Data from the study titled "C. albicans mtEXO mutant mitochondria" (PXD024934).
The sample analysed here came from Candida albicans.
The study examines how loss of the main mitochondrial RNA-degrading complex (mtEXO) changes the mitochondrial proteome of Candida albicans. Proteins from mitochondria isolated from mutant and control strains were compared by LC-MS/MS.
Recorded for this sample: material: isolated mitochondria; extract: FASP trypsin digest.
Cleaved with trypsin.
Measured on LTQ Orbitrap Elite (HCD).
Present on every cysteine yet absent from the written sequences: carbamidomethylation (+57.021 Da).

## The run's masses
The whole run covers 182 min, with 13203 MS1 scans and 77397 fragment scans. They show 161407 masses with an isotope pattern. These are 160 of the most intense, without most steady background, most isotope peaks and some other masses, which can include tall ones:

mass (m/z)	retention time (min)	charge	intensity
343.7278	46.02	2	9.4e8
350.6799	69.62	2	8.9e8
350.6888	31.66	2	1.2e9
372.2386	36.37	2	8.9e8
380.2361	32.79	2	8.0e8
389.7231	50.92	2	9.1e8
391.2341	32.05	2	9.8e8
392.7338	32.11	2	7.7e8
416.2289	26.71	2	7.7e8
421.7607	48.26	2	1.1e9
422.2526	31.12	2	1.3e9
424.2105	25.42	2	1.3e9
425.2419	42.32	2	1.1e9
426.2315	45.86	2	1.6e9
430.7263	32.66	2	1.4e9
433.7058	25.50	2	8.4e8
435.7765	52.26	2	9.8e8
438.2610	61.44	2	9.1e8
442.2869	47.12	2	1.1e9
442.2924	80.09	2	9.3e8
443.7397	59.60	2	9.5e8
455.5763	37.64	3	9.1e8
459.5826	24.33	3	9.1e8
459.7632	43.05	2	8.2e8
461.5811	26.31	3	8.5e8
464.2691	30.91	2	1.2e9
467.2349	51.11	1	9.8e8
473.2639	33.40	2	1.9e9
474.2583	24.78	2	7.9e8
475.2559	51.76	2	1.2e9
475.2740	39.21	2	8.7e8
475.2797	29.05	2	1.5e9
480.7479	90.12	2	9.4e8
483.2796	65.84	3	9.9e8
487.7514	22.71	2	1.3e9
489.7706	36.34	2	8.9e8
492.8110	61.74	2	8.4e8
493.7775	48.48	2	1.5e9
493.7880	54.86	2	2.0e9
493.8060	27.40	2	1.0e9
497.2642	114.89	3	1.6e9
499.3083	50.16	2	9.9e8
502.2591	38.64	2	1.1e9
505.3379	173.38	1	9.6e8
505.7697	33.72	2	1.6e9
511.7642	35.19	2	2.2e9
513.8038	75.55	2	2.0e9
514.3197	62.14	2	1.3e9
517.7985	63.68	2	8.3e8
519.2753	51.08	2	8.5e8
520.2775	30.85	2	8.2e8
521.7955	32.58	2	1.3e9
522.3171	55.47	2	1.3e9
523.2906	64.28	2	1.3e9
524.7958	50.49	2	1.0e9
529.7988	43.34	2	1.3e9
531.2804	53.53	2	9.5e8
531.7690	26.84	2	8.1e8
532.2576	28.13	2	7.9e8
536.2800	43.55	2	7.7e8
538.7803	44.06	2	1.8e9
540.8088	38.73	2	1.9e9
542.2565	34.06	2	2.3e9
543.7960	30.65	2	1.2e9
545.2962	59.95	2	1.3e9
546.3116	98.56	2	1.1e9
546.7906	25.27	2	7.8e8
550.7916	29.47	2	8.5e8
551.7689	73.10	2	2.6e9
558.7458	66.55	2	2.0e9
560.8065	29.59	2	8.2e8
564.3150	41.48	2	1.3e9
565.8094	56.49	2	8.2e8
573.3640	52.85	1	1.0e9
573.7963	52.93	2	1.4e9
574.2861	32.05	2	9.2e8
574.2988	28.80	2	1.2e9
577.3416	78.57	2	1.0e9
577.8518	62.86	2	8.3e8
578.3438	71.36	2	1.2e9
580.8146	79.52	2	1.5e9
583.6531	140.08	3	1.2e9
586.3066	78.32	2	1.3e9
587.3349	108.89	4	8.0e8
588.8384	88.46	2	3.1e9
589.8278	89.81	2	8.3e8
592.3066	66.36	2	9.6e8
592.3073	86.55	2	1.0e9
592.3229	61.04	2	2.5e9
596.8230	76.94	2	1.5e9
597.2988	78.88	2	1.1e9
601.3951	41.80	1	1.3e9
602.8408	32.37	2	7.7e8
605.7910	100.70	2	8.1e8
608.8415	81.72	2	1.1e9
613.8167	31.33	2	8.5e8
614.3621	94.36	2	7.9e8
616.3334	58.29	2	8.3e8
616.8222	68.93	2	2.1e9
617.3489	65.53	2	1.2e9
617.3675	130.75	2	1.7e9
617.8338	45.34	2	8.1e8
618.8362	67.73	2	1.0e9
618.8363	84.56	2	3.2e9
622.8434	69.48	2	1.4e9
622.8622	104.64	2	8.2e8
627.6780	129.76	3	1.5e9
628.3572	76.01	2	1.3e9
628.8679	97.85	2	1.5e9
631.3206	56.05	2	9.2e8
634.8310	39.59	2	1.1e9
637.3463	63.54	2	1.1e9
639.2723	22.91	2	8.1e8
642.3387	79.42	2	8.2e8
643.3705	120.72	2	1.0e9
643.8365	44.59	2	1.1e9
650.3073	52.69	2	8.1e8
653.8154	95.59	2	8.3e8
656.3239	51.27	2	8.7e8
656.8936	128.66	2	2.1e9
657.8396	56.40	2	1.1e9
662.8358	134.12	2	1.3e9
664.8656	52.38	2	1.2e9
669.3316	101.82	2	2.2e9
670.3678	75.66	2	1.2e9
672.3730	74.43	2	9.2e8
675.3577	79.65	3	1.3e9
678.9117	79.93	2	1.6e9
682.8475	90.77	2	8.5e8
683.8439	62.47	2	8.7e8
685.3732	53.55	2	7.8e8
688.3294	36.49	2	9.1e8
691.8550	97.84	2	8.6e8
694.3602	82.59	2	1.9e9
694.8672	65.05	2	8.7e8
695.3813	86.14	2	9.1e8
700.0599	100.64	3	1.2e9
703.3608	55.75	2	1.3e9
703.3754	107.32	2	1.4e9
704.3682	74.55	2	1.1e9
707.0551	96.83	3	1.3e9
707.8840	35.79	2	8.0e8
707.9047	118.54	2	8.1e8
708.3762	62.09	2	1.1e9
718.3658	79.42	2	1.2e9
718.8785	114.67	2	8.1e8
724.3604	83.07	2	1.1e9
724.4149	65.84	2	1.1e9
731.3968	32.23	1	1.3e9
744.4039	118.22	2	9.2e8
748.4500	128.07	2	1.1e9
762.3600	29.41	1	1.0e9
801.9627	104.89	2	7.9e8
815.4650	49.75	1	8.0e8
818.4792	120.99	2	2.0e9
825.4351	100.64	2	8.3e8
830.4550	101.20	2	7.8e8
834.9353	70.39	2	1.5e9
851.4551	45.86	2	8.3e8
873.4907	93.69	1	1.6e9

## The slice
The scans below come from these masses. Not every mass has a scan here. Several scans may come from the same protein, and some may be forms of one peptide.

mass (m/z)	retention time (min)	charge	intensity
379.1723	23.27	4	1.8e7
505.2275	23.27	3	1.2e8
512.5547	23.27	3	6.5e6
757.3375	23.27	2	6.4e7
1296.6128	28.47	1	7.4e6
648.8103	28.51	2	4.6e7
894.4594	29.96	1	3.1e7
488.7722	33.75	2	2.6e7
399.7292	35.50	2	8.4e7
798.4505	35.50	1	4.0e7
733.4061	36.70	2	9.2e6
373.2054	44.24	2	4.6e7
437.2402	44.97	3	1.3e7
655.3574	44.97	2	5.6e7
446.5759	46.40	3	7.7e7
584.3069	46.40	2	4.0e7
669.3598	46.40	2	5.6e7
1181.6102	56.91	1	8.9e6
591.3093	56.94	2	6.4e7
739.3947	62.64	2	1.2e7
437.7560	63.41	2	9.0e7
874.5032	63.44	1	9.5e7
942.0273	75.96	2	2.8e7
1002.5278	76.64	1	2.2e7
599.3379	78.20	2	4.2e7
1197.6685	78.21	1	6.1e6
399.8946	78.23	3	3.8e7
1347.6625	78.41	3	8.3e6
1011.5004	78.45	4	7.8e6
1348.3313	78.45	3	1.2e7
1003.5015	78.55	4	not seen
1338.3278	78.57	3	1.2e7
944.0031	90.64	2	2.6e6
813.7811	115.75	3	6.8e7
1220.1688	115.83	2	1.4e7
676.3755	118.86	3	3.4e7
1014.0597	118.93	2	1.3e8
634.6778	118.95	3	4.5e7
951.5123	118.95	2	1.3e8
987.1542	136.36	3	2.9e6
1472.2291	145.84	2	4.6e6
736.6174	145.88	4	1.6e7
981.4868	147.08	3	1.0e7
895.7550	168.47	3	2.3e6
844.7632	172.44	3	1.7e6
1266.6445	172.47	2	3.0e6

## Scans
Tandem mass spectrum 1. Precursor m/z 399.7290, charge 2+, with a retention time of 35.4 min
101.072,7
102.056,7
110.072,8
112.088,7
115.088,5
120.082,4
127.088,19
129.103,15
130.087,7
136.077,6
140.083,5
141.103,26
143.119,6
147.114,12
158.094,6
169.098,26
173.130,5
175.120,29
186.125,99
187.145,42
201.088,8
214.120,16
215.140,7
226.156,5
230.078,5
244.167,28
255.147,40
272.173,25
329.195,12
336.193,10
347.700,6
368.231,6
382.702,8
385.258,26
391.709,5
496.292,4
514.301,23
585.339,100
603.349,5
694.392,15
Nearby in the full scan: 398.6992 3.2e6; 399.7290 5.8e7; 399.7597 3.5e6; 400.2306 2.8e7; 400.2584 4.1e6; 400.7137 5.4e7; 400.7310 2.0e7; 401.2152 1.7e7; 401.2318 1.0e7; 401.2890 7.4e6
Fragment assignments: 175.120: y1 +R; 272.173: y2 +P; 385.258: y3 +L; 514.301: y4 +E; 585.339: y5 +A; 214.120: b2 +NV; 158.094: y1-17; 255.147: y2-17; 368.231: y3-17; 496.292: y4-18; 186.125: a2; 201.088: int AE; 102.056: immonium E; 112.088: immonium R-17
Proposed sequence: NVAELPR (secure, 99%)
Source protein: Acetolactate synthase (ILV2, A0A1D8PJF9)

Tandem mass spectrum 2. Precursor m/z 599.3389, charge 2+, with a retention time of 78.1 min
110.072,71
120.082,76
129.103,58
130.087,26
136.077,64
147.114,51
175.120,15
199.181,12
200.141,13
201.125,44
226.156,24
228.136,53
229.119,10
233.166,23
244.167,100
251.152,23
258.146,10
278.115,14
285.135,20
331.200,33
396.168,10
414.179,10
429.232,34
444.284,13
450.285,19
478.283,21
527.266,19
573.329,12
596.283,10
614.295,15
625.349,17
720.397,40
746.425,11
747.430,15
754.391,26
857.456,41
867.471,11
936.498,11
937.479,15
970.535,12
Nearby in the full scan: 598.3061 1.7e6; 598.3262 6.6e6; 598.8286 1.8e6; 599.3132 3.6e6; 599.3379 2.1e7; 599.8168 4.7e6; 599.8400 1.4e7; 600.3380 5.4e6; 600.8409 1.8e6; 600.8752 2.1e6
Fragment assignments: 147.114: y1 +K; 244.167: y2 +P; 331.200: y3 +S; 444.284: y4 +I; 573.329: y5 +E; 720.397: y6 +F; 857.456: y7 +H; 429.232: y7(2+); 970.535: y8 +L; 228.136: b3 +GGI; 478.283: b5 +LH; 625.349: b6 +F; 754.391: b7 +E; 867.471: b8 +I; 129.103: y1-18; 130.087: y1-17; 226.156: y2-18; 936.498: b9-18; 200.141: a3; 450.285: a5; 201.125: int IS; 251.152: int LH; 285.135: int HF; 396.168: int HFE-18; 414.179: int HFE; 527.266: int LHFE; 110.072: immonium H; 120.082: immonium F
Proposed sequence: GGILHFEISPK (secure, 99%)
Source protein: Acetolactate synthase (ILV2, A0A1D8PJF9)

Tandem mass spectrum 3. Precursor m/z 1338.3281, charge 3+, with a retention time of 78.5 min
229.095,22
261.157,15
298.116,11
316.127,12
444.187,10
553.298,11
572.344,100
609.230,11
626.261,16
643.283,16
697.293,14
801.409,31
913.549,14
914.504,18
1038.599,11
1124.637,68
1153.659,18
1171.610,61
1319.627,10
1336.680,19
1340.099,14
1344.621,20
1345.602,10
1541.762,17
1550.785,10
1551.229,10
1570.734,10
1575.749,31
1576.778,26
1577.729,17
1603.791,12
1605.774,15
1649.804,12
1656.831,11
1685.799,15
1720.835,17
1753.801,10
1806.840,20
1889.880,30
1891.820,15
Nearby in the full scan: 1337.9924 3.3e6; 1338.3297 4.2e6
Fragment assignments: 261.157: y2 +NK; 572.344: y5 +PTL; 801.409: y7 +ND; 914.504: y8 +I; 1124.637: y10 +PI; 1656.831: y15; 1649.804: y31(2+); 229.095: b2 +NN; 316.127: b3 +S; 444.187: b4 +Q; 643.283: b6 +QA; 1345.602: b13; 1570.734: b15 +PQ; 1720.835: b33(2+); 1605.774: y30-17(2+); 298.116: b3-18; 626.261: b6-17; 697.293: b7-17; 553.298: int PIIND
Proposed sequence: NNSQQAAAQ[+0.9840]STSRPQPSPAFNTADTSTQPIINDPTLNK via the M+1 peak (outside chance, 35%); NNSQQAAAQSTSRPQ[+0.9840]PSPAFNTADTSTQPIINDPTLNK via the M+1 peak (outside chance, 30%); NNSQQAAAQSTSRPQPSPAFNTADTSTQPIINDPTLNK via the M+2 peak (outside chance, 10%); NNSQQAAAQSTSRPQPSPAFN[+0.9840]TADTSTQPIINDPTLNK via the M+1 peak (outside chance, 10%)
A deamidated peptide is hard to tell from a heavier isotope of the unmodified one.
Source protein: a variant or close relative of Acetolactate synthase (ILV2, A0A1D8PJF9)

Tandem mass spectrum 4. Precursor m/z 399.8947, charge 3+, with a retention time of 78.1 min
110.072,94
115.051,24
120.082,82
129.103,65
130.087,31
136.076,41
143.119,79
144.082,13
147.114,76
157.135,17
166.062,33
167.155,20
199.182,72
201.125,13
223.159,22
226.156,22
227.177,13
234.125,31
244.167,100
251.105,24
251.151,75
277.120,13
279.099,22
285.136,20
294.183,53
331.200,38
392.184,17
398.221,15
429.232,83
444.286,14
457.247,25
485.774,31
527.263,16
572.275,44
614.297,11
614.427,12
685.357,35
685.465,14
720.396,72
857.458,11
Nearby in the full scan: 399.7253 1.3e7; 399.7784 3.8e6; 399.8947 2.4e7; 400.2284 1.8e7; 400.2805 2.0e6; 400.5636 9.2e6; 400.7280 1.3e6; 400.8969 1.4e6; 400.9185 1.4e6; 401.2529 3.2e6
The same neutral mass as scan 2, at another charge and at about the same time. Recurring here: scan 2's y1, y2, y3, y4, y6, y7 and y7(2+).
Fragment assignments: 147.114: y1 +K; 244.167: y2 +P; 331.200: y3 +S; 444.286: y4 +I; 720.396: y6 +FE; 857.458: y7 +H; 429.232: y7(2+); 485.774: y8(2+) +L; 115.051: b2 +GG; 129.103: y1-18; 130.087: y1-17; 226.156: y2-18; 199.182: int IL-28; 201.125: int IS; 223.159: int LH-28; 227.177: int IL; 251.151: int LH; 277.120: int FE; 285.136: int HF; 398.221: int LHF; 527.263: int LHFE; 110.072: immonium H; 120.082: immonium F
Proposed sequence: GGILHFEISPK (secure, 99%)
Source protein: Acetolactate synthase (ILV2, A0A1D8PJF9)

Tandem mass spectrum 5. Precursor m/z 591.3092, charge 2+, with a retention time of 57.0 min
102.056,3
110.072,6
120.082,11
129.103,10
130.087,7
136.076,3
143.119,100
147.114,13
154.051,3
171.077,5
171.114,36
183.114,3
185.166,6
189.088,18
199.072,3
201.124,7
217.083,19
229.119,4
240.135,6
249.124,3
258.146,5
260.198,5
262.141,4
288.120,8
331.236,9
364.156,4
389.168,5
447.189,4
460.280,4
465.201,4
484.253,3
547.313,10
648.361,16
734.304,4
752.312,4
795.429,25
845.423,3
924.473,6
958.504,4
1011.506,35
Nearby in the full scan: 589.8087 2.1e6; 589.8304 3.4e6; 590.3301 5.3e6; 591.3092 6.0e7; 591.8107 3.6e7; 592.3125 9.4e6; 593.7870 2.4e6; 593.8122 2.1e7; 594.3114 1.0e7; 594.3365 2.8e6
Fragment assignments: 147.114: y1 +K; 260.198: y2 +I; 331.236: y3 +A; 460.280: y4 +E; 547.313: y5 +S; 648.361: y6 +T; 795.429: y7 +F; 924.473: y8 +E; 1011.506: y9 +S; 171.114: b2 +AV; 258.146: b3 +S; 129.103: y1-18; 130.087: y1-17; 240.135: b3-18; 143.119: a2; 171.077: int TS-18; 189.088: int TS; 199.072: int SE-18; 217.083: int SE; 249.124: int FT; 288.120: int SEA; 389.168: int TSEA; 465.201: int SEFT; 102.056: immonium E; 120.082: immonium F
Proposed sequence: AVSEFTSEAIK (secure, 99%)
Source protein: Acetolactate synthase (ILV2, A0A1D8PJF9)

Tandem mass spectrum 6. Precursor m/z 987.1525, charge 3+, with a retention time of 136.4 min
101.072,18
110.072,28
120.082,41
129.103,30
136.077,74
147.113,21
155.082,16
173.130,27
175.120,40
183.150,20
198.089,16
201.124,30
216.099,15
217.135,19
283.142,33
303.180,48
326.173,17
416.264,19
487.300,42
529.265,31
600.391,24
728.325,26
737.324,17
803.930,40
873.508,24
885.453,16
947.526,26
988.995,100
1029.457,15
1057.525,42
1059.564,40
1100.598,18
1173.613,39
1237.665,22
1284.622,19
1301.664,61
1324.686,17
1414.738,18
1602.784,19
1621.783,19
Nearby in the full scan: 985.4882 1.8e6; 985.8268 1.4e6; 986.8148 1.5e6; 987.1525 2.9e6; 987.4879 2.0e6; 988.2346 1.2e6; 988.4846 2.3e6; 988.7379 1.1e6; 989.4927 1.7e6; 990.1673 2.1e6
Fragment assignments: 175.120: y1 +R; 303.180: y3 +GA; 416.264: y4 +L; 487.300: y5 +A; 600.391: y6 +I; 873.508: y8 +CI; 1059.564: y10 +AD; 1173.613: y11 +N; 1301.664: y12 +Q; 1414.738: y13 +I; 201.124: b2 +SL; 737.324: b15(2+); 1284.622: y12-17; 728.325: b15-18(2+); 173.130: a2; 198.089: int NT-18; 216.099: int NT; 101.072: immonium Q; 110.072: immonium H
Proposed sequence: SLDM[+15.9949]LGMHGSAAANTAIQNADCIIALGAR via the M+1 peak (uncertain, 60%); SLDMLGM[+15.9949]HGSAAANTAIQNADCIIALGAR via the M+1 peak (outside chance, 30%)
Localization is not certain.
Source protein: Acetolactate synthase (ILV2, A0A1D8PJF9)

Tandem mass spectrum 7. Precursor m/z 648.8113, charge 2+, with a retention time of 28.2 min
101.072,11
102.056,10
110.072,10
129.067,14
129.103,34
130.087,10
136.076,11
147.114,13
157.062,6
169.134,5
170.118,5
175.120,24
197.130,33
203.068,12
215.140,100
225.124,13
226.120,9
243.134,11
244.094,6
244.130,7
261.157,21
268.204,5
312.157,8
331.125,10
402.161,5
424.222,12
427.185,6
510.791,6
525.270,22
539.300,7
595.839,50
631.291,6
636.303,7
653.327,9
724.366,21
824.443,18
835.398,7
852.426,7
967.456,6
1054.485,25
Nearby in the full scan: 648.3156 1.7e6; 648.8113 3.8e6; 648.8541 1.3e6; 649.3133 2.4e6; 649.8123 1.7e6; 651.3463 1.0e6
Fragment assignments: 147.114: y1 +K; 261.157: y2 +N; 424.222: y3 +Y; 525.270: y4 +T; 653.327: y5 +Q; 724.366: y6 +A; 852.426: y7 +Q; 967.456: y8 +D; 1054.485: y9 +S; 243.134: b2 +EI; 129.103: y1-18; 130.087: y1-17; 244.130: y2-17; 636.303: y5-17; 835.398: y7-17; 225.124: b2-18; 312.157: b3-18; 427.185: b4-18; 102.056: a1; 215.140: a2; 203.068: int SD; 244.094: int DQ; 331.125: int SDQ; 402.161: int SDQA; 101.072: immonium Q; 136.076: immonium Y
Proposed sequence: EISDQAQTYNK (secure, 99%)
Source protein: Acetolactate synthase (ILV2, A0A1D8PJF9)

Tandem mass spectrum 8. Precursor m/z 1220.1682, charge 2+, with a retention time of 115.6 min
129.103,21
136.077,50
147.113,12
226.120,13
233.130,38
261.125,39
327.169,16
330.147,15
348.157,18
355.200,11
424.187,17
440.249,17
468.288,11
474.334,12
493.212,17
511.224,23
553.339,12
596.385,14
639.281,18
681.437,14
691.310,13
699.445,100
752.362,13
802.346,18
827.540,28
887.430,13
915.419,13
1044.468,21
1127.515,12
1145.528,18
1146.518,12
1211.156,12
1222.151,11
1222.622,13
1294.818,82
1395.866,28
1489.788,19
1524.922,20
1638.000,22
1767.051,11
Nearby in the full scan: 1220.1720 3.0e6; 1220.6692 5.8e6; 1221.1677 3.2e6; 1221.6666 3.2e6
Fragment assignments: 147.113: y1 +K; 474.334: y4 +TLI; 699.445: y6 +PQ; 827.540: y7 +K; 1294.818: y12; 1395.866: y13 +T; 1524.922: y14 +E; 1638.000: y15 +L; 261.125: b2 +YP; 424.187: b3 +Y; 511.224: b4 +S; 802.346: b6 +YQ; 915.419: b7 +L; 1044.468: b8 +E; 1145.528: b9 +T; 129.103: y1-18; 681.437: y6-18; 493.212: b4-18; 1127.515: b9-18; 233.130: a2; 1211.156: precursor-18(2+); 226.120: int PQ; 327.169: int PQT; 330.147: int PYS-18; 348.157: int PYS; 355.200: int PGSL; 468.288: int PGSLI; 553.339: int PQTLI; 596.385: int PGSLIK; 639.281: int PYSYQ; 752.362: int PYSYQL; 136.077: immonium Y
Proposed sequence: YPYSYQLETPGSLIKPQTLIK (secure, 98%)
Source protein: Acetolactate synthase (ILV2, A0A1D8PJF9)

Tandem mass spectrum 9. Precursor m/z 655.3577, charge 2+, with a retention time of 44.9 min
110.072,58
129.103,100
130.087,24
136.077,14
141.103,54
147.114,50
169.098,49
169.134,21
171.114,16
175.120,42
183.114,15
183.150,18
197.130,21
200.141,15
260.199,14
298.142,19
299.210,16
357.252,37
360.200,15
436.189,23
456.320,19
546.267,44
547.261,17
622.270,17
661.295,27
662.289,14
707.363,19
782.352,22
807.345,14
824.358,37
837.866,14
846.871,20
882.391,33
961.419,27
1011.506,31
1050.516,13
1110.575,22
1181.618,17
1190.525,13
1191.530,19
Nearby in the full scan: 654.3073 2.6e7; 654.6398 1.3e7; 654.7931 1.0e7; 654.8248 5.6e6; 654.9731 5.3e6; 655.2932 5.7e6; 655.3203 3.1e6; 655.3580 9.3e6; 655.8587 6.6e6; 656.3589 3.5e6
Compared with scan 5, this peptide measures about 128.10 Da heavier. The peaks in common include that scan's y1, y2 and y9. Shifted by that mass: scan 5's b2 to 299.210 (b3 here).
Fragment assignments: 147.114: y1 +K; 260.199: y2 +I; 1011.506: y9; 1110.575: y10 +V; 1181.618: y11 +A; 200.141: b2 +KA; 299.210: b3 +V; 1050.516: b10; 129.103: y1-18; 130.087: y1-17; 183.114: b2-17
Proposed sequence: KAVSEFTSEAIK (probable, 90%)
Source protein: Acetolactate synthase (ILV2, A0A1D8PJF9)

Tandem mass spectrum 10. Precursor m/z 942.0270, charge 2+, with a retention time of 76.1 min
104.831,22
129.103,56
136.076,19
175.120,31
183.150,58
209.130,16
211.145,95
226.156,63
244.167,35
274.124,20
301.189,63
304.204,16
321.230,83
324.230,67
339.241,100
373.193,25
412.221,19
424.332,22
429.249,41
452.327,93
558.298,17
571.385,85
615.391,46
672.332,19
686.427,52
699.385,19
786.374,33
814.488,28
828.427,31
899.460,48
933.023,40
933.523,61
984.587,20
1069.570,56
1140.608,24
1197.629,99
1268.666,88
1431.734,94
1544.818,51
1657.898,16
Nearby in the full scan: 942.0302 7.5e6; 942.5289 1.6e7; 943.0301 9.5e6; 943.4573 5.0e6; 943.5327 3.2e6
Fragment assignments: 244.167: y2 +PK; 301.189: y3 +G; 429.249: y4 +Q; 672.332: y6 +NE; 786.374: y7 +N; 899.460: y8 +L; 1069.570: y10 +GI; 1140.608: y11 +A; 1197.629: y12 +G; 1268.666: y13 +A; 1431.734: y14 +Y; 1544.818: y15 +I; 1657.898: y16 +I; 226.156: b2 +KP; 339.241: b3 +I; 452.327: b4 +I; 615.391: b5 +Y; 686.427: b6 +A; 814.488: b8 +GA; 984.587: b10 +GI; 129.103: y1-18; 412.221: y4-17; 209.130: b2-17; 321.230: b3-18; 424.332: a4; 933.023: precursor-18(2+); 933.523: precursor-17(2+); 183.150: int PI-28; 211.145: int PI; 324.230: int PII; 136.076: immonium Y
Proposed sequence: KPIIYAGAGILNNEQGPK (secure, 99%)
Source protein: Acetolactate synthase (ILV2, A0A1D8PJF9)

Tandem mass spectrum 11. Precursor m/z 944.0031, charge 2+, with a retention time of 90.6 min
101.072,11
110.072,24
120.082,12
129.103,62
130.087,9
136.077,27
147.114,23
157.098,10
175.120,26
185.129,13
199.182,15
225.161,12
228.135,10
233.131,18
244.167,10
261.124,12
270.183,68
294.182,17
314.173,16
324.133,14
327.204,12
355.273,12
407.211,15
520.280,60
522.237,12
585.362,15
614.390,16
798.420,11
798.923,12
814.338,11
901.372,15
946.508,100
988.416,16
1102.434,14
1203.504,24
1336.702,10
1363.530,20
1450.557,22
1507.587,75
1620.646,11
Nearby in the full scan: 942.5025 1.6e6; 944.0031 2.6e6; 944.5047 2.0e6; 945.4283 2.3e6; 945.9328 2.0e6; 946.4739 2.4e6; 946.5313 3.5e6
Fragment assignments: 147.114: y1 +K; 614.390: y6; 798.420: y14(2+); 129.103: y1-18; 130.087: y1-17; 355.273: y3-18; 101.072: immonium Q; 136.077: immonium Y; 798.923: y14(2+) iso1
Proposed sequence: KYPYSYQLETPGSLIK (uncertain, 60%)
Source protein: Acetolactate synthase (ILV2, A0A1D8PJF9), if the peptide is right

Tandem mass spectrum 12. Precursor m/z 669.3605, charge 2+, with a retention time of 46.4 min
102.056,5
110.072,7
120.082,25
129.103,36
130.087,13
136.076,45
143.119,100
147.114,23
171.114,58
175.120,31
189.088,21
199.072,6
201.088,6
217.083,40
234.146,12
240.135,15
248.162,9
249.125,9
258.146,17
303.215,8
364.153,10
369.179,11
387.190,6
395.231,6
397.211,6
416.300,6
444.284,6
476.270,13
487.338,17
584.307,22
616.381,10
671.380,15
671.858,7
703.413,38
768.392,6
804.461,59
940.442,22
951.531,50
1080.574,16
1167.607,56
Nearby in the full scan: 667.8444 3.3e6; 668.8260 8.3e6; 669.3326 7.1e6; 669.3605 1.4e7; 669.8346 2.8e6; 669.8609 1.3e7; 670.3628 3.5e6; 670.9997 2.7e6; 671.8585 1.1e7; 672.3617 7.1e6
Against scan 5, this peptide measures about 156.10 Da heavier. Shared peaks include scan 5's b2 and b3. Shifted by that mass: scan 5's y1 to 303.215 (y2 here), y2 to 416.300 (y3 here), y3 to 487.338 (y4 here), y4 to 616.381 (y5 here), y5 to 703.413 (y6 here).
Fragment assignments: 175.120: y1 +R; 303.215: y2 +K; 416.300: y3 +I; 487.338: y4 +A; 616.381: y5 +E; 703.413: y6 +S; 804.461: y7 +T; 951.531: y8 +F; 476.270: y8(2+); 1080.574: y9 +E; 1167.607: y10 +S; 584.307: y10(2+); 171.114: b2 +AV; 258.146: b3 +S; 387.190: b4 +E; 240.135: b3-18; 369.179: b4-18; 143.119: a2; 189.088: int TS; 199.072: int SE-18; 201.088: int EA; 217.083: int SE; 249.125: int FT; 364.153: int SEF; 102.056: immonium E; 120.082: immonium F
Proposed sequence: AVSEFTSEAIKR (secure, 99%)
Source protein: Acetolactate synthase (ILV2, A0A1D8PJF9)

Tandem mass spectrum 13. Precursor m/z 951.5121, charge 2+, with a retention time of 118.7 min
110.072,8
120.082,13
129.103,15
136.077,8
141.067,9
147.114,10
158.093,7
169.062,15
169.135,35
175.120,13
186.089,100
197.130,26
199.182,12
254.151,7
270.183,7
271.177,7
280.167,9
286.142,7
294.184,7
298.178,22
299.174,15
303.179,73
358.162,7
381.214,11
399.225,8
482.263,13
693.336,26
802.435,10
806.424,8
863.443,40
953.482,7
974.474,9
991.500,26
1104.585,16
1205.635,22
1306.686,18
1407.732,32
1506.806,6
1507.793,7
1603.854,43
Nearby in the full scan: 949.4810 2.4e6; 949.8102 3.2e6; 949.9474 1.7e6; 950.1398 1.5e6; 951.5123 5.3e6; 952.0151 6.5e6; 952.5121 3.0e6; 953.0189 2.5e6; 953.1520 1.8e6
Fragment assignments: 175.120: y1 +R; 303.179: y2 +Q; 693.336: y6; 806.424: y7 +L; 863.443: y8 +G; 991.500: y9 +Q; 1104.585: y10 +L; 1205.635: y11 +T; 1306.686: y12 +T; 1407.732: y13 +T; 1506.806: y14 +V; 1603.854: y15 +P; 802.435: y15(2+); 186.089: b2 +AN; 299.174: b3 +I; 974.474: y9-17; 169.062: b2-17; 158.093: a2; 271.177: a3; 169.135: int PV-28; 197.130: int PV; 280.167: int PVT-18; 298.178: int PVT; 399.225: int PVTT; 120.082: immonium F
Proposed sequence: ANIPVTTTLQGLGAFDQR (secure, 99%)
Source protein: Acetolactate synthase (ILV2, A0A1D8PJF9)

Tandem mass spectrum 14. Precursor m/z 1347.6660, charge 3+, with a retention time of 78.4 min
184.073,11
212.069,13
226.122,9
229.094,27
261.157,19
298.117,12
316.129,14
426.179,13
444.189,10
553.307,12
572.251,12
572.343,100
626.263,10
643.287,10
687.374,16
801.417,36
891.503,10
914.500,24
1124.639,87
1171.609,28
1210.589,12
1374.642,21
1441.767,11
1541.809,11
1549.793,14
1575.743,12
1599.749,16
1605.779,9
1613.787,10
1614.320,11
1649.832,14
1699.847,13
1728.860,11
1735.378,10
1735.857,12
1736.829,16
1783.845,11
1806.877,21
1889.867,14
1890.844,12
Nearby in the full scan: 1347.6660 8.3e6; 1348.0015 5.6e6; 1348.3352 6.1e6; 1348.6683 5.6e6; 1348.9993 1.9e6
Fragment assignments: 261.157: y2 +NK; 572.343: y5 +PTL; 687.374: y6 +D; 801.417: y7 +N; 914.500: y8 +I; 1124.639: y10 +PI; 1541.809: y14; 1549.793: y29(2+); 1613.787: y30(2+) +Q; 1699.847: y32(2+) +TA; 1735.378: y33(2+) +A; 229.094: b2 +NN; 316.129: b3 +S; 444.189: b4 +Q; 572.251: b5 +Q; 643.287: b6 +A; 1374.642: b13; 1599.749: b15 +PQ; 1783.845: b17 +PS; 212.069: b2-17; 298.117: b3-18; 426.179: b4-18; 626.263: b6-17; 226.122: int PQ
Proposed sequence: NNSQQATAQSTSRPQPSPAFNTADTSTQPIINDPTLNK (probable, 90%)
Source protein: Acetolactate synthase (ILV2, A0A1D8PJF9)

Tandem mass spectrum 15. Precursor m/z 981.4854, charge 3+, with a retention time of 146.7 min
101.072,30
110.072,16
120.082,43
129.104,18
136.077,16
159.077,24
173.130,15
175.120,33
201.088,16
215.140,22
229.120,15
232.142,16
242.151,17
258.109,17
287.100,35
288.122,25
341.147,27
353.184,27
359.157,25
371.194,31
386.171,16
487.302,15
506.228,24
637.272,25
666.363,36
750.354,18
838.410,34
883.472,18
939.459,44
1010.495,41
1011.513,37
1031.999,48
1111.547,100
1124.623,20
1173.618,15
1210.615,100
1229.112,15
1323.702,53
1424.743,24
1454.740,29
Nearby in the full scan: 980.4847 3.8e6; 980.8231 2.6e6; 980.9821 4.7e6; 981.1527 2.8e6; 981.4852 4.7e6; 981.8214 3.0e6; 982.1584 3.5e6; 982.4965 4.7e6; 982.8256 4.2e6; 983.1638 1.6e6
Fragment assignments: 175.120: y1 +R; 487.302: y5; 1173.618: y11; 506.228: b10-18(2+); 173.130: a2; 101.072: immonium Q; 110.072: immonium H
Proposed sequence: SLDMLGMHGSAAANTAIQNADCIIALGAR (uncertain, 55%); DNKTSSEQNTNLAYVEFSRSPVGELR via the M+1 peak (outside chance, 10%)
The fragments do not clearly separate these candidates.
Source protein: Acetolactate synthase (ILV2, A0A1D8PJF9), if the peptide is right
Likely co-fragmented peptide: TGEAFMIVTATGDSTFVGR, 2+, precursor 980.48. Ions: 159.077: b2; 232.142: y2; 359.157: b4; 750.354: b7; 838.410: y8; 939.459: y9; 1010.495: y10; 1454.740: y14

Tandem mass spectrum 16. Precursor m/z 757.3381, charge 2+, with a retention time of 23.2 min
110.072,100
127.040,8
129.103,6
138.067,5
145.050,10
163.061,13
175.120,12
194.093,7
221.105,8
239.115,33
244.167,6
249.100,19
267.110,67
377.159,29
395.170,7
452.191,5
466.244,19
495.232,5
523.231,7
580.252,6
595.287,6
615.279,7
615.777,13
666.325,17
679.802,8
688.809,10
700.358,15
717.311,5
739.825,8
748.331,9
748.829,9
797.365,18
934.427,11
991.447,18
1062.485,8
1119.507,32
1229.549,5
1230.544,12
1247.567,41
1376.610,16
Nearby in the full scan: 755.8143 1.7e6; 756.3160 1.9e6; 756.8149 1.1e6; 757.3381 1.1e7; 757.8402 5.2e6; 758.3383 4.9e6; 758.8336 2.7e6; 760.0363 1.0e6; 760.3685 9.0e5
Fragment assignments: 175.120: y1 +R; 466.244: y4 +GYA; 595.287: y5 +E; 666.325: y6 +A; 797.365: y7 +M; 934.427: y8 +H; 991.447: y9 +G; 1062.485: y10 +A; 1119.507: y11 +G; 1247.567: y12 +Q; 1376.610: y13 +E; 688.809: y13(2+); 267.110: b2 +HE; 395.170: b3 +Q; 452.191: b4 +G; 523.231: b5 +A; 580.252: b6 +G; 717.311: b7 +H; 1229.549: y12-18; 1230.544: y12-17; 615.279: y12-18(2+); 615.777: y12-17(2+); 679.802: y13-18(2+); 249.100: b2-18; 377.159: b3-18; 239.115: a2; 495.232: a5; 748.331: precursor-18(2+); 748.829: precursor-17(2+); 110.072: immonium H
Proposed sequence: HEQGAGHMAEGYAR (secure, 99%)
Source protein: Acetolactate synthase (ILV2, A0A1D8PJF9)

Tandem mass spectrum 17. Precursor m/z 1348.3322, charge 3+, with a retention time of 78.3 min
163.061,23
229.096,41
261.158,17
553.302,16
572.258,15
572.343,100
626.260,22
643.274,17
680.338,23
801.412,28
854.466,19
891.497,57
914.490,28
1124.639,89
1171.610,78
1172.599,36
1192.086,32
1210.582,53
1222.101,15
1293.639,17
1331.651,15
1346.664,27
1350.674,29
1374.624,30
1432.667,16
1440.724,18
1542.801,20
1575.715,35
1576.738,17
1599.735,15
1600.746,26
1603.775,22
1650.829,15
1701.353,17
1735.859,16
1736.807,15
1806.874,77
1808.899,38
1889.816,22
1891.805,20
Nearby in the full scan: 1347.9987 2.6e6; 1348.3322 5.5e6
Fragment assignments: 261.158: y2 +NK; 572.343: y5 +PTL; 801.412: y7 +ND; 914.490: y8 +I; 1124.639: y10 +PI; 1542.801: y14; 1222.101: y23(2+); 1735.859: y33(2+); 229.096: b2 +NN; 643.274: b6; 1374.624: b13; 1599.735: b15 +PQ; 626.260: b6-17; 553.302: int PIIND; 1600.746: b15 iso1
Proposed sequence: NNSQQATAQSTSRPQPSPAFNTADTSTQ[+0.9840]PIINDPTLNK via the M+1 peak (uncertain, 50%); NNSQQATAQSTSRPQPSPAFN[+0.9840]TADTSTQPIINDPTLNK via the M+1 peak (outside chance, 30%); NNSQQATAQSTSRPQPSPAFNTADTSTQPIINDPTLNK via the M+2 peak (outside chance, 5%)
A deamidated peptide is hard to tell from a heavier isotope of the unmodified one.
Source protein: Acetolactate synthase (ILV2, A0A1D8PJF9)

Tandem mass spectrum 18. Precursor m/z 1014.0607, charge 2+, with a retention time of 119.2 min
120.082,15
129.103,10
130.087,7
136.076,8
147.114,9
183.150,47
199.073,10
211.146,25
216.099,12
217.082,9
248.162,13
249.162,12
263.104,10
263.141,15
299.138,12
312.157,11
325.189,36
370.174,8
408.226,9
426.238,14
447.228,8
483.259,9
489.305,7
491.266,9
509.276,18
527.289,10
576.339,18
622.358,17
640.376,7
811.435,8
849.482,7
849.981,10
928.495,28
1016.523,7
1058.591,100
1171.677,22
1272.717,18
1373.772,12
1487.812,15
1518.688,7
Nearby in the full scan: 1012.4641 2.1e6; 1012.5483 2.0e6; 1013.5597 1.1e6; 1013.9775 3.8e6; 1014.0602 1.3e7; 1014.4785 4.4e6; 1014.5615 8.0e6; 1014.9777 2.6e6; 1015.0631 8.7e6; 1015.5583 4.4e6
Fragment assignments: 147.114: y1 +K; 248.162: y2 +T; 489.305: y4 +QI; 576.339: y5 +S; 1058.591: y10; 1171.677: y11 +L; 1272.717: y12 +T; 1373.772: y13 +T; 1487.812: y14 +N; 849.482: y16(2+) +PI; 217.082: b2 +ES; 129.103: y1-18; 130.087: y1-17; 199.073: b2-18; 312.157: b3-18; 183.150: int IP-28; 211.146: int IP; 216.099: int NT; 299.138: int PSN; 325.189: int PIN; 370.174: int PSNA; 426.238: int PINT; 483.259: int PSNAL; 527.289: int PINTT; 849.981: y16(2+) iso1
Proposed sequence: ESIPINTTLPSNALSQITK (secure, 99%)
Source protein: Acetolactate synthase (ILV2, A0A1D8PJF9)

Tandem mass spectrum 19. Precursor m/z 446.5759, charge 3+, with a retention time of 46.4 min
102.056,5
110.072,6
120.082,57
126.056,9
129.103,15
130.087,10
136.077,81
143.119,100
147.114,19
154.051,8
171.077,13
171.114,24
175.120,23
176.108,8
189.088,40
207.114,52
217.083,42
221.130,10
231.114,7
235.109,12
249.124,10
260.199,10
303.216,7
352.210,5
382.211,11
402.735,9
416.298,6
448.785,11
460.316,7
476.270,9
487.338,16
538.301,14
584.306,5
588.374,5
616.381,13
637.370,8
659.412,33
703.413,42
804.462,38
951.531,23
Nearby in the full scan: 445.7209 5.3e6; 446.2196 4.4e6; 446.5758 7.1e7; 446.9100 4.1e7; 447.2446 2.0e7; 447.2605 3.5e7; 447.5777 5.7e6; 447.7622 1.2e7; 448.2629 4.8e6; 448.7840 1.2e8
The same neutral mass as scan 12, in a different charge state and at about the same time. Shared peaks include scan 12's y3, y4, y5, y6, y7, y8, y8(2+) and y10(2+).
Fragment assignments: 175.120: y1 +R; 303.216: y2 +K; 416.298: y3 +I; 487.338: y4 +A; 616.381: y5 +E; 703.413: y6 +S; 352.210: y6(2+); 804.462: y7 +T; 402.735: y7(2+); 951.531: y8 +F; 476.270: y8(2+); 584.306: y10(2+) +SE; 171.114: b2 +AV; 143.119: a2; 171.077: int TS-18; 189.088: int TS; 217.083: int SE; 221.130: int FT-28; 231.114: int FT-18; 249.124: int FT; 102.056: immonium E; 120.082: immonium F
Proposed sequence: AVSEFTSEAIKR (secure, 99%)
Source protein: Acetolactate synthase (ILV2, A0A1D8PJF9)

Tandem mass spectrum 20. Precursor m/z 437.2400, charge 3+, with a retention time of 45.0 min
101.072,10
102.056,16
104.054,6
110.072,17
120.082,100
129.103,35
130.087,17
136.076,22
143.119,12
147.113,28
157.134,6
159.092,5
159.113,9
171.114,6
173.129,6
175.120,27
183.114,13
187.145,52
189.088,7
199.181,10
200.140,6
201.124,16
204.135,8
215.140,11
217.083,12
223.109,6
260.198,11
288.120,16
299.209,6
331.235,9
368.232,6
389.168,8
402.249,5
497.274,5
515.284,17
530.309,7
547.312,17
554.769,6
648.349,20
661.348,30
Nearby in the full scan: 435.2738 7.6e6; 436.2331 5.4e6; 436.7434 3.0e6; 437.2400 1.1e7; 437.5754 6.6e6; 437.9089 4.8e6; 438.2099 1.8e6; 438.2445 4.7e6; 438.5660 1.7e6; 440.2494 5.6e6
The same neutral mass as scan 9, at another charge and at about the same time. Recurring here: scan 9's b2, b3, y1 and y2.
Fragment assignments: 147.113: y1 +K; 260.198: y2 +I; 331.235: y3 +A; 547.312: y5 +SE; 200.140: b2 +KA; 299.209: b3 +V; 515.284: b5 +SE; 129.103: y1-18; 130.087: y1-17; 183.114: b2-17; 368.232: b4-18; 497.274: b5-18; 143.119: int AV-28; 171.114: int AV; 189.088: int TS; 217.083: int SE; 288.120: int SEA; 389.168: int TSEA; 102.056: immonium E; 120.082: immonium F
Proposed sequence: KAVSEFTSEAIK (secure, 99%)
Source protein: Acetolactate synthase (ILV2, A0A1D8PJF9)

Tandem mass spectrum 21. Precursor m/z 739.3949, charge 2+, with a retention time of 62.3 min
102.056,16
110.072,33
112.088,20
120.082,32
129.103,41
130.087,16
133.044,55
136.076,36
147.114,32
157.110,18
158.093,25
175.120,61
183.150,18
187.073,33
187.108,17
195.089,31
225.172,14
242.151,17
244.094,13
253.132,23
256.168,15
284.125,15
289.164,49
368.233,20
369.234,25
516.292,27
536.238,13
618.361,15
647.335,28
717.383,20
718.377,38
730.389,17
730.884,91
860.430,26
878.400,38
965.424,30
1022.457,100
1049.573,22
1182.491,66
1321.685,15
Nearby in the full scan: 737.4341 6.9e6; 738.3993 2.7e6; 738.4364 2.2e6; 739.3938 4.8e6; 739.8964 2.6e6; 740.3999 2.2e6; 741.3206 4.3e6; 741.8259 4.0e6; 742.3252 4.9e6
Fragment assignments: 175.120: y1 +R; 618.361: y6; 1321.685: y12; 860.430: b7; 157.110: y1-18; 158.093: y1-17; 730.389: precursor-18(2+); 730.884: precursor-17(2+); 102.056: immonium E; 112.088: immonium R-17; 120.082: immonium F
Proposed sequence: RINEAFEIATTGR (favoured, 65%)
Source protein: Acetolactate synthase (ILV2, A0A1D8PJF9), if the peptide is right

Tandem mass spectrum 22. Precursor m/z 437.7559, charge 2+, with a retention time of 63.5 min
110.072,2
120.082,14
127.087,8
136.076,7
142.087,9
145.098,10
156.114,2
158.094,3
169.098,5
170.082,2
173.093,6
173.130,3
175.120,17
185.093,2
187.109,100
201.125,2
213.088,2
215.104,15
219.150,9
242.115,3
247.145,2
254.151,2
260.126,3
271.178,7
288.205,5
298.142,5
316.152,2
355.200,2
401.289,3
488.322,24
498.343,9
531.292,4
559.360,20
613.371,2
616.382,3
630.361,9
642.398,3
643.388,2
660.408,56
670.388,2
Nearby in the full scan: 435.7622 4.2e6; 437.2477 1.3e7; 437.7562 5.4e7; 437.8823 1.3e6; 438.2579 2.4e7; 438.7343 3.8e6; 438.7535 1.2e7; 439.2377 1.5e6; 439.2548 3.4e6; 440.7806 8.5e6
Fragment assignments: 175.120: y1 +R; 288.205: y2 +L; 401.289: y3 +I; 488.322: y4 +S; 559.360: y5 +A; 660.408: y6 +T; 215.104: b2 +DV; 316.152: b3 +T; 158.094: y1-17; 271.178: y2-17; 642.398: y6-18; 298.142: b3-18; 187.109: a2; 145.098: int TA-28; 173.093: int TA; 173.130: int VT-28; 201.125: int VT; 242.115: int TAS-18; 260.126: int TAS
Proposed sequence: DVTASILR (secure, 99%)
Source protein: Acetolactate synthase (ILV2, A0A1D8PJF9)

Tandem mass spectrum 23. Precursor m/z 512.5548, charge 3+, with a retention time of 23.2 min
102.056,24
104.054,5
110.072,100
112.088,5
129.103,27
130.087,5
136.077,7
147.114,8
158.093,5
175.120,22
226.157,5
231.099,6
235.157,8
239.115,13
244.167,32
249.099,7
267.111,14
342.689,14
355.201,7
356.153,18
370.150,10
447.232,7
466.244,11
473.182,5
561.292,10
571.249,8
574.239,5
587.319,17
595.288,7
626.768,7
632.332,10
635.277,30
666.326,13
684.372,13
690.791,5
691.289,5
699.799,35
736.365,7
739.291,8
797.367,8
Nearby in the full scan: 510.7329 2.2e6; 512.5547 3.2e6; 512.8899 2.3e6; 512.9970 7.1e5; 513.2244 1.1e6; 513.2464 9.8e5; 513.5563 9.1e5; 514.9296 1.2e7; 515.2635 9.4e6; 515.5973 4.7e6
Fragment assignments: no assignments
Proposed sequence: not identified

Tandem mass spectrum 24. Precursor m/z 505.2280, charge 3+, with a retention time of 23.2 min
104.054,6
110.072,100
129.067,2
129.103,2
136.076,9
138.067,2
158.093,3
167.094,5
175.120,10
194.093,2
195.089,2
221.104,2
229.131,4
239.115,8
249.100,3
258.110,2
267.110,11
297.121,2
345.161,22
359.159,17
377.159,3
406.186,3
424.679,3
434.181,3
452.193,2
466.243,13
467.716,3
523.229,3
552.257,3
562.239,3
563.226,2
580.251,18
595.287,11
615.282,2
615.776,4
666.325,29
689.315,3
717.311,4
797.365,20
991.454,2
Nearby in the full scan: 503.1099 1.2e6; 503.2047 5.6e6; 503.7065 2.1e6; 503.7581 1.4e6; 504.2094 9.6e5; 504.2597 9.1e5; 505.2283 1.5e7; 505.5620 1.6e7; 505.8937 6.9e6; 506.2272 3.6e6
The same neutral mass as scan 16, in a different charge state and at about the same time. Shared peaks include that scan's b6, b7, y1, y4, y5, y6, y7 and y9.
Fragment assignments: 175.120: y1 +R; 466.243: y4 +GYA; 595.287: y5 +E; 666.325: y6 +A; 797.365: y7 +M; 467.716: y8(2+) +H; 991.454: y9 +G; 267.110: b2 +HE; 452.193: b4 +QG; 523.229: b5 +A; 580.251: b6 +G; 717.311: b7 +H; 359.159: b7(2+); 424.679: b8(2+) +M; 158.093: y1-17; 229.131: y2-17; 615.282: y12-18(2+); 615.776: y12-17(2+); 249.100: b2-18; 377.159: b3-18; 434.181: b4-18; 562.239: b6-18; 563.226: b6-17; 239.115: a2; 552.257: a6; 689.315: a7; 129.067: int GA; 167.094: int GH-28; 195.089: int GH; 258.110: int EQ; 104.054: immonium M; 110.072: immonium H; 136.076: immonium Y
Proposed sequence: HEQGAGHMAEGYAR (secure, 99%)
Source protein: Acetolactate synthase (ILV2, A0A1D8PJF9)

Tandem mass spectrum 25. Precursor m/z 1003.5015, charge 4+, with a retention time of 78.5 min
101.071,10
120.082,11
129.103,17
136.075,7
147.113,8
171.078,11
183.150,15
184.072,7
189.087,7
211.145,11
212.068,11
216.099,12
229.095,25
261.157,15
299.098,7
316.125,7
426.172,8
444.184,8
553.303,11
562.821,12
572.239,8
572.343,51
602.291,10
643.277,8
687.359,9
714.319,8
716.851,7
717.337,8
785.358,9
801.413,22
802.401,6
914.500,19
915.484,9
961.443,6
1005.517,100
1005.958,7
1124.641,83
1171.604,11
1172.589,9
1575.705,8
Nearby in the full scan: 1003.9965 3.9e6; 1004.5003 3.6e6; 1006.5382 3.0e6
Fragment assignments: 147.113: y1 +K; 261.157: y2 +N; 572.343: y5 +PTL; 687.359: y6 +D; 801.413: y7 +N; 914.500: y8 +I; 1124.641: y10 +PI; 562.821: y10(2+); 229.095: b2 +NN; 316.125: b3 +S; 444.184: b4 +Q; 572.239: b5 +Q; 643.277: b6 +A; 714.319: b7 +A; 785.358: b8 +A; 961.443: b19(2+); 129.103: y1-18; 212.068: b2-17; 299.098: b3-17; 426.172: b4-18; 171.078: int ST-18; 183.150: int PI-28; 189.087: int ST; 211.145: int PI; 216.099: int SQ; 553.303: int PIIND; 602.291: int PAFNTA; 101.071: immonium Q; 120.082: immonium F
Proposed sequence: NNSQQAAAQSTSRPQPSPAFNTADTSTQPIINDPTLNK (probable, 90%)
Source protein: a variant or close relative of Acetolactate synthase (ILV2, A0A1D8PJF9)

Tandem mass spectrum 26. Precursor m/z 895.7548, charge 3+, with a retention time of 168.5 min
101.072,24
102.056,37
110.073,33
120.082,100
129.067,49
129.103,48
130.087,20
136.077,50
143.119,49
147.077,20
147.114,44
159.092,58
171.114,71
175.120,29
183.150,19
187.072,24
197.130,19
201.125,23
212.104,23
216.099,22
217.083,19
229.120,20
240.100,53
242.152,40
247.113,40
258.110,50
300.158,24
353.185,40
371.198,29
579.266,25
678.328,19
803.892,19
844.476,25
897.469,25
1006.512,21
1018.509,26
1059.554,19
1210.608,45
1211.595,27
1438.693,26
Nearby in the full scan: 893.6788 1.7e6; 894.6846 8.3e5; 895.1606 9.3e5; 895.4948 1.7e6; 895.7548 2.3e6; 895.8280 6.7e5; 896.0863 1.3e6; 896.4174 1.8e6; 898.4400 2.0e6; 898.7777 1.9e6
Fragment assignments: 175.120: y1 +R; 803.892: y14(2+); 258.110: b2 +EQ; 371.198: b3 +L; 240.100: b2-18; 353.185: b3-18; 102.056: a1; 216.099: int TGG; 300.158: int GEI; 101.072: immonium Q; 110.073: immonium H; 120.082: immonium F
Proposed sequence: EQLMDDSFIGLTGGEIFHEM[+15.9949]MLR (outside chance, 35%); EQLMDDSFIGLTGGEIFHEMM[+15.9949]LR (outside chance, 25%)
Localization is not certain.
Source protein: Acetolactate synthase (ILV2, A0A1D8PJF9), if the peptide is right

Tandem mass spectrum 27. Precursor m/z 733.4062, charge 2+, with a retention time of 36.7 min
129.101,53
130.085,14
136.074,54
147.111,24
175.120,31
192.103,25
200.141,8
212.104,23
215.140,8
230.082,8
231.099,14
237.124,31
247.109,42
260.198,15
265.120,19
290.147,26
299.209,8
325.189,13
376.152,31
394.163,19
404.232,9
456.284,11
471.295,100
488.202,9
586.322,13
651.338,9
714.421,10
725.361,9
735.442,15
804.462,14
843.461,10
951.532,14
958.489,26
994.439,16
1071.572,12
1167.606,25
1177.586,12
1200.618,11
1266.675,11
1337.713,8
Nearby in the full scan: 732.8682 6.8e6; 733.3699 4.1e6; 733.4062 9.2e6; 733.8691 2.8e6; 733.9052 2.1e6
Relative to scan 12, this peptide measures about 128.09 Da heavier. Shared peaks include scan 12's y1, y7, y8 and y10. Shifted by that mass: that scan's b2 to 299.209 (b3 here).
Fragment assignments: 175.120: y1 +R; 804.462: y7; 951.532: y8 +F; 1167.606: y10 +SE; 1266.675: y11 +V; 1337.713: y12 +A; 200.141: b2 +KA; 299.209: b3 +V
Proposed sequence: KAVSEFTSEAIKR (probable, 90%)
Source protein: Acetolactate synthase (ILV2, A0A1D8PJF9)
Likely co-fragmented peptide: YTEIDEKDPNIK, 2+, precursor 732.87. Ions: 260.198: y2; 265.120: b2; 394.163: b3; 471.295: y4; 586.322: y5; 714.421: y6; 843.461: y7; 958.489: y8; 994.439: b8; 1071.572: y9; 1200.618: y10

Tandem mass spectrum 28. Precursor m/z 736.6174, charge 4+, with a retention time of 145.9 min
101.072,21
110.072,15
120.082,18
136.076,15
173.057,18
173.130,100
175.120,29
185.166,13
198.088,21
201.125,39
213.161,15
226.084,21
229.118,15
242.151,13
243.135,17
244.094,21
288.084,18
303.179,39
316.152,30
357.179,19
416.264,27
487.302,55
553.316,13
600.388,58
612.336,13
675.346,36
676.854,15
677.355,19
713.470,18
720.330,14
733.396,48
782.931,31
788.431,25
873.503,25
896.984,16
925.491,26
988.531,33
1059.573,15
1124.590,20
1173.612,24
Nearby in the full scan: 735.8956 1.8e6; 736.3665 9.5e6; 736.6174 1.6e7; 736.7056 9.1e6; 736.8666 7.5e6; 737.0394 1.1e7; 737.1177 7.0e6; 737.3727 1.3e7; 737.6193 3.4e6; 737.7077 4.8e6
Fragment assignments: 175.120: y1 +R; 303.179: y3 +GA; 416.264: y4 +L; 487.302: y5 +A; 600.388: y6 +I; 713.470: y7 +I; 873.503: y8 +C; 988.531: y9 +D; 1059.573: y10 +A; 1173.612: y11 +N; 201.125: b2 +SL; 316.152: b3 +D; 720.330: b15-18(2+); 173.130: a2; 229.118: int LD; 242.151: int IQ; 101.072: immonium Q; 110.072: immonium H
Proposed sequence: SLDMLGMHGSAAANTAIQNADCIIALGAR via the M+1 peak (probable, 85%)
Source protein: Acetolactate synthase (ILV2, A0A1D8PJF9)

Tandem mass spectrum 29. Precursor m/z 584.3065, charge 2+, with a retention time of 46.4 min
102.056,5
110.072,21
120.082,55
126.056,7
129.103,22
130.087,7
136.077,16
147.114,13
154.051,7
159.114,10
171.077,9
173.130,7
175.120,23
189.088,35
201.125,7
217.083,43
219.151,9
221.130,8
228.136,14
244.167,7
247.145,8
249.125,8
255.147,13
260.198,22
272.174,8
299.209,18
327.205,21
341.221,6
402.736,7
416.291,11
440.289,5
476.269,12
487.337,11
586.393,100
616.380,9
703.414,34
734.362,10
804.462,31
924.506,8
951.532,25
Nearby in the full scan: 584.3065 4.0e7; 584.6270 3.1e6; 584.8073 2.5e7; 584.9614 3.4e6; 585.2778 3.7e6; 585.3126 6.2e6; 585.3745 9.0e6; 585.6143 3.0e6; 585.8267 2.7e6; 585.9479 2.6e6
Relative to scan 19, this peptide measures about 170.11 Da lighter. The two peak together, so the shorter may have broken off the longer in the ion source. The peaks in common include scan 19's y1, y4, y5, y6, y7, y7(2+), y8 and y8(2+).
Fragment assignments: 175.120: y1 +R; 487.337: y4 +AIK; 616.380: y5 +E; 703.414: y6 +S; 804.462: y7 +T; 402.736: y7(2+); 951.532: y8 +F; 476.269: y8(2+); 217.083: b2 +SE; 189.088: a2; 221.130: int FT-28; 249.125: int FT; 102.056: immonium E; 120.082: immonium F
Proposed sequence: SEFTSEAIKR (secure, 99%)
Source protein: Acetolactate synthase (ILV2, A0A1D8PJF9)

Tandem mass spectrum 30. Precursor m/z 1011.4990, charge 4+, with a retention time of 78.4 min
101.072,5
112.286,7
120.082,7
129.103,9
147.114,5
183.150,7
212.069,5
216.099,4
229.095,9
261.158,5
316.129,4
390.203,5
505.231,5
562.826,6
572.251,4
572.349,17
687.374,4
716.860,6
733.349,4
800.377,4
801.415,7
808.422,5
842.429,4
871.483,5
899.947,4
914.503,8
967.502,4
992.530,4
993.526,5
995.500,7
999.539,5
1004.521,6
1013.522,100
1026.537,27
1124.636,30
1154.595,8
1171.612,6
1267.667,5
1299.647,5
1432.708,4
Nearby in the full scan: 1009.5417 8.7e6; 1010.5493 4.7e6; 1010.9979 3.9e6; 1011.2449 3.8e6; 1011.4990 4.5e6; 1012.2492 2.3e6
Fragment assignments: 147.114: y1 +K; 261.158: y2 +N; 572.349: y5 +PTL; 687.374: y6 +D; 801.415: y7 +N; 914.503: y8 +I; 1124.636: y10 +PI; 562.826: y10(2+); 1004.521: y28(3+); 229.095: b2 +NN; 316.129: b3 +S; 572.251: b5 +QQ; 800.377: b15(2+); 129.103: y1-18; 212.069: b2-17; 101.072: immonium Q; 120.082: immonium F
Proposed sequence: NNSQQATAQSTSRPQPSPAFNTADTSTQPIINDPTLNK via the M+2 peak (favoured, 65%); NNSQQATAQSTSRPQPSPAFN[+0.9840]TADTSTQPIINDPTLNK via the M+1 peak (outside chance, 15%)
A deamidated peptide is hard to tell from a heavier isotope of the unmodified one.
Source protein: Acetolactate synthase (ILV2, A0A1D8PJF9), if the peptide is right

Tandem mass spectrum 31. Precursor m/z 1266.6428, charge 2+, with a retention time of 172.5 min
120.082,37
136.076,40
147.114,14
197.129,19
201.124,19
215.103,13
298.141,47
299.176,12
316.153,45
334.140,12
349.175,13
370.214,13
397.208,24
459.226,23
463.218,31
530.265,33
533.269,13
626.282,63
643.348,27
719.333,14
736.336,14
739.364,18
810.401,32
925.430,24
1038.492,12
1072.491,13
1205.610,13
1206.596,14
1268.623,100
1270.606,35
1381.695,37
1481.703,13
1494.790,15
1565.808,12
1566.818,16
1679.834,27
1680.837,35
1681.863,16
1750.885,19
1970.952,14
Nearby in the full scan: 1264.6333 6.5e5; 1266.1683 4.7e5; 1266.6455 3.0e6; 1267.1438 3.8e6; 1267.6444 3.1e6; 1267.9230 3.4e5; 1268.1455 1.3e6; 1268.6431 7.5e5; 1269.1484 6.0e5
Fragment assignments: 147.114: y1 +K; 349.175: y3 +SD; 463.218: y4 +N; 626.282: y5 +Y; 739.364: y6 +I; 810.401: y7 +A; 925.430: y8 +D; 1072.491: y9 +F; 1268.623: y11 +PV; 1381.695: y12 +L; 1494.790: y13 +I; 1565.808: y14 +A; 1679.834: y16 +GG; 1750.885: y17 +A; 1970.952: y19 +GY; 215.103: b2 +VD; 316.153: b3 +T; 1038.492: b11; 298.141: b3-18; 397.208: b4-18; 197.129: int PV; 201.124: int TV; 334.140: int FDA; 459.226: int PVFD; 530.265: int PVFDA; 643.348: int PVFDAI; 120.082: immonium F; 136.076: immonium Y; 1566.818: y14 iso1; 1680.837: y16 iso1
Proposed sequence: VDTVFGYAGGAILPVFDAIYNSDK (secure, 99%)
Source protein: Acetolactate synthase (ILV2, A0A1D8PJF9)

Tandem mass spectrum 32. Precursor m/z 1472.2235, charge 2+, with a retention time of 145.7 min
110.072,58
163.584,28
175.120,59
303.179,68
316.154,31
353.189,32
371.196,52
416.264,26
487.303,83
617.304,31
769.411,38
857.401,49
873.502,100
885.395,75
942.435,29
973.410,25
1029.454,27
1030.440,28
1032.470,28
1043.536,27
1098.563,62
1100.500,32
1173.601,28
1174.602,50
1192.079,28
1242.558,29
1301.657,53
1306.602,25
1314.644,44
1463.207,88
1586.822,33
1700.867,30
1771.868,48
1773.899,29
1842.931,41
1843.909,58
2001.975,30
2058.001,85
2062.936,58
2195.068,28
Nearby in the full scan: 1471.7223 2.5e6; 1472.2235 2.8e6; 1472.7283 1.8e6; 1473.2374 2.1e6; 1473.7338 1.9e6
Fragment assignments: 175.120: y1 +R; 303.179: y3 +GA; 416.264: y4 +L; 487.303: y5 +A; 873.502: y8 +CII; 1173.601: y11 +NAD; 1301.657: y12 +Q; 1586.822: y15 +TAI; 1700.867: y16 +N; 1842.931: y18 +AA; 2058.001: y21 +GSA; 2195.068: y22 +H; 1192.079: y24(2+) +GM; 316.154: b3 +SLD; 617.304: b6 +MLG; 885.395: b8 +MH; 942.435: b9 +G; 1029.454: b10 +S; 1100.500: b11 +A; 1242.558: b13 +AA; 857.401: a8; 1463.207: precursor-17(2+); 110.072: immonium H; 1174.602: y11 iso1
Proposed sequence: SLDMLGMHGSAAANTAIQNADCIIALGAR via the M+1 peak (secure, 98%)
Source protein: Acetolactate synthase (ILV2, A0A1D8PJF9)

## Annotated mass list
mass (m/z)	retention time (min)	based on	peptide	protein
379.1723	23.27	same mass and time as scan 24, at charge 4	HEQGAGHMAEGYAR	ILV2
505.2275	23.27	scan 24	HEQGAGHMAEGYAR	ILV2
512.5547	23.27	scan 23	not assigned	-
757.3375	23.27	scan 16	HEQGAGHMAEGYAR	ILV2
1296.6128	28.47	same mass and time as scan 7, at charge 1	EISDQAQTYNK	ILV2
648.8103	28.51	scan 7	EISDQAQTYNK	ILV2
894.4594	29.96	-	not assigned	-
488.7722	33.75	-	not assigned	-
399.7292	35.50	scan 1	NVAELPR	ILV2
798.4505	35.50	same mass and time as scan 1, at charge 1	NVAELPR	ILV2
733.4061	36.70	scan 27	KAVSEFTSEAIKR	ILV2
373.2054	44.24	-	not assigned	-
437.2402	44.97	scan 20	KAVSEFTSEAIK	ILV2
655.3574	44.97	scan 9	KAVSEFTSEAIK	ILV2
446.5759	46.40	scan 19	AVSEFTSEAIKR	ILV2
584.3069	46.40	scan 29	SEFTSEAIKR	ILV2
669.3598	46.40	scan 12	AVSEFTSEAIKR	ILV2
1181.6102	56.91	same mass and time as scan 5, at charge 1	AVSEFTSEAIK	ILV2
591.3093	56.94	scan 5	AVSEFTSEAIK	ILV2
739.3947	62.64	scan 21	RINEAFEIATTGR (uncertain)	ILV2, if the peptide is right
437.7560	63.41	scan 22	DVTASILR	ILV2
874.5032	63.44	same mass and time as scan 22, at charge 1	DVTASILR	ILV2
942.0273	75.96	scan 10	KPIIYAGAGILNNEQGPK	ILV2
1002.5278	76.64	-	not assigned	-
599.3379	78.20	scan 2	GGILHFEISPK	ILV2
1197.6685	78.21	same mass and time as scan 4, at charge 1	GGILHFEISPK	ILV2
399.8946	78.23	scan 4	GGILHFEISPK	ILV2
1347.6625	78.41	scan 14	NNSQQATAQSTSRPQPSPAFNTADTSTQPIINDPTLNK	ILV2
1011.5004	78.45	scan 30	NNSQQATAQSTSRPQPSPAFNTADTSTQPIINDPTLNK via the M+2 peak (uncertain)	ILV2, if the peptide is right
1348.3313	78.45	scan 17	NNSQQATAQSTSRPQPSPAFNTADTSTQ[+0.9840]PIINDPTLNK via the M+1 peak (uncertain)	ILV2
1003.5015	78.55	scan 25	NNSQQAAAQSTSRPQPSPAFNTADTSTQPIINDPTLNK	a variant or close relative of ILV2
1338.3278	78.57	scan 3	NNSQQAAAQ[+0.9840]STSRPQPSPAFNTADTSTQPIINDPTLNK via the M+1 peak (uncertain)	a variant or close relative of ILV2
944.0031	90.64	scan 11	KYPYSYQLETPGSLIK (uncertain)	ILV2, if the peptide is right
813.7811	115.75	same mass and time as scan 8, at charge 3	YPYSYQLETPGSLIKPQTLIK	ILV2
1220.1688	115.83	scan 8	YPYSYQLETPGSLIKPQTLIK	ILV2
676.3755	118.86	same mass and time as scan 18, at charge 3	ESIPINTTLPSNALSQITK	ILV2
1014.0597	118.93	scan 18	ESIPINTTLPSNALSQITK	ILV2
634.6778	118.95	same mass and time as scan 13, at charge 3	ANIPVTTTLQGLGAFDQR	ILV2
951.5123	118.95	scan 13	ANIPVTTTLQGLGAFDQR	ILV2
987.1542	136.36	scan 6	SLDM[+15.9949]LGMHGSAAANTAIQNADCIIALGAR via the M+1 peak (site uncertain)	ILV2
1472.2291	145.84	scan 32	SLDMLGMHGSAAANTAIQNADCIIALGAR via the M+1 peak	ILV2
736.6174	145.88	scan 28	SLDMLGMHGSAAANTAIQNADCIIALGAR via the M+1 peak	ILV2
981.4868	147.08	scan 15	SLDMLGMHGSAAANTAIQNADCIIALGAR (uncertain)	ILV2, if the peptide is right
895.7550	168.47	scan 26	EQLMDDSFIGLTGGEIFHEM[+15.9949]MLR (only a guess)	ILV2, if the peptide is right
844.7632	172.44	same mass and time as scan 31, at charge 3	VDTVFGYAGGAILPVFDAIYNSDK	ILV2
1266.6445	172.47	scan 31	VDTVFGYAGGAILPVFDAIYNSDK	ILV2

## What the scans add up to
- Scans 1, 2, 3, 4, 5, 6, 7, 8, 9, 10, 12, 13, 14, 16, 17, 18, 19, 20, 22, 24, 25, 27, 28, 29, 31 and 32: 18 peptides of Acetolactate synthase (ILV2, A0A1D8PJF9) or of its close relatives. Scans 11, 15, 21, 26 and 30 may belong here too.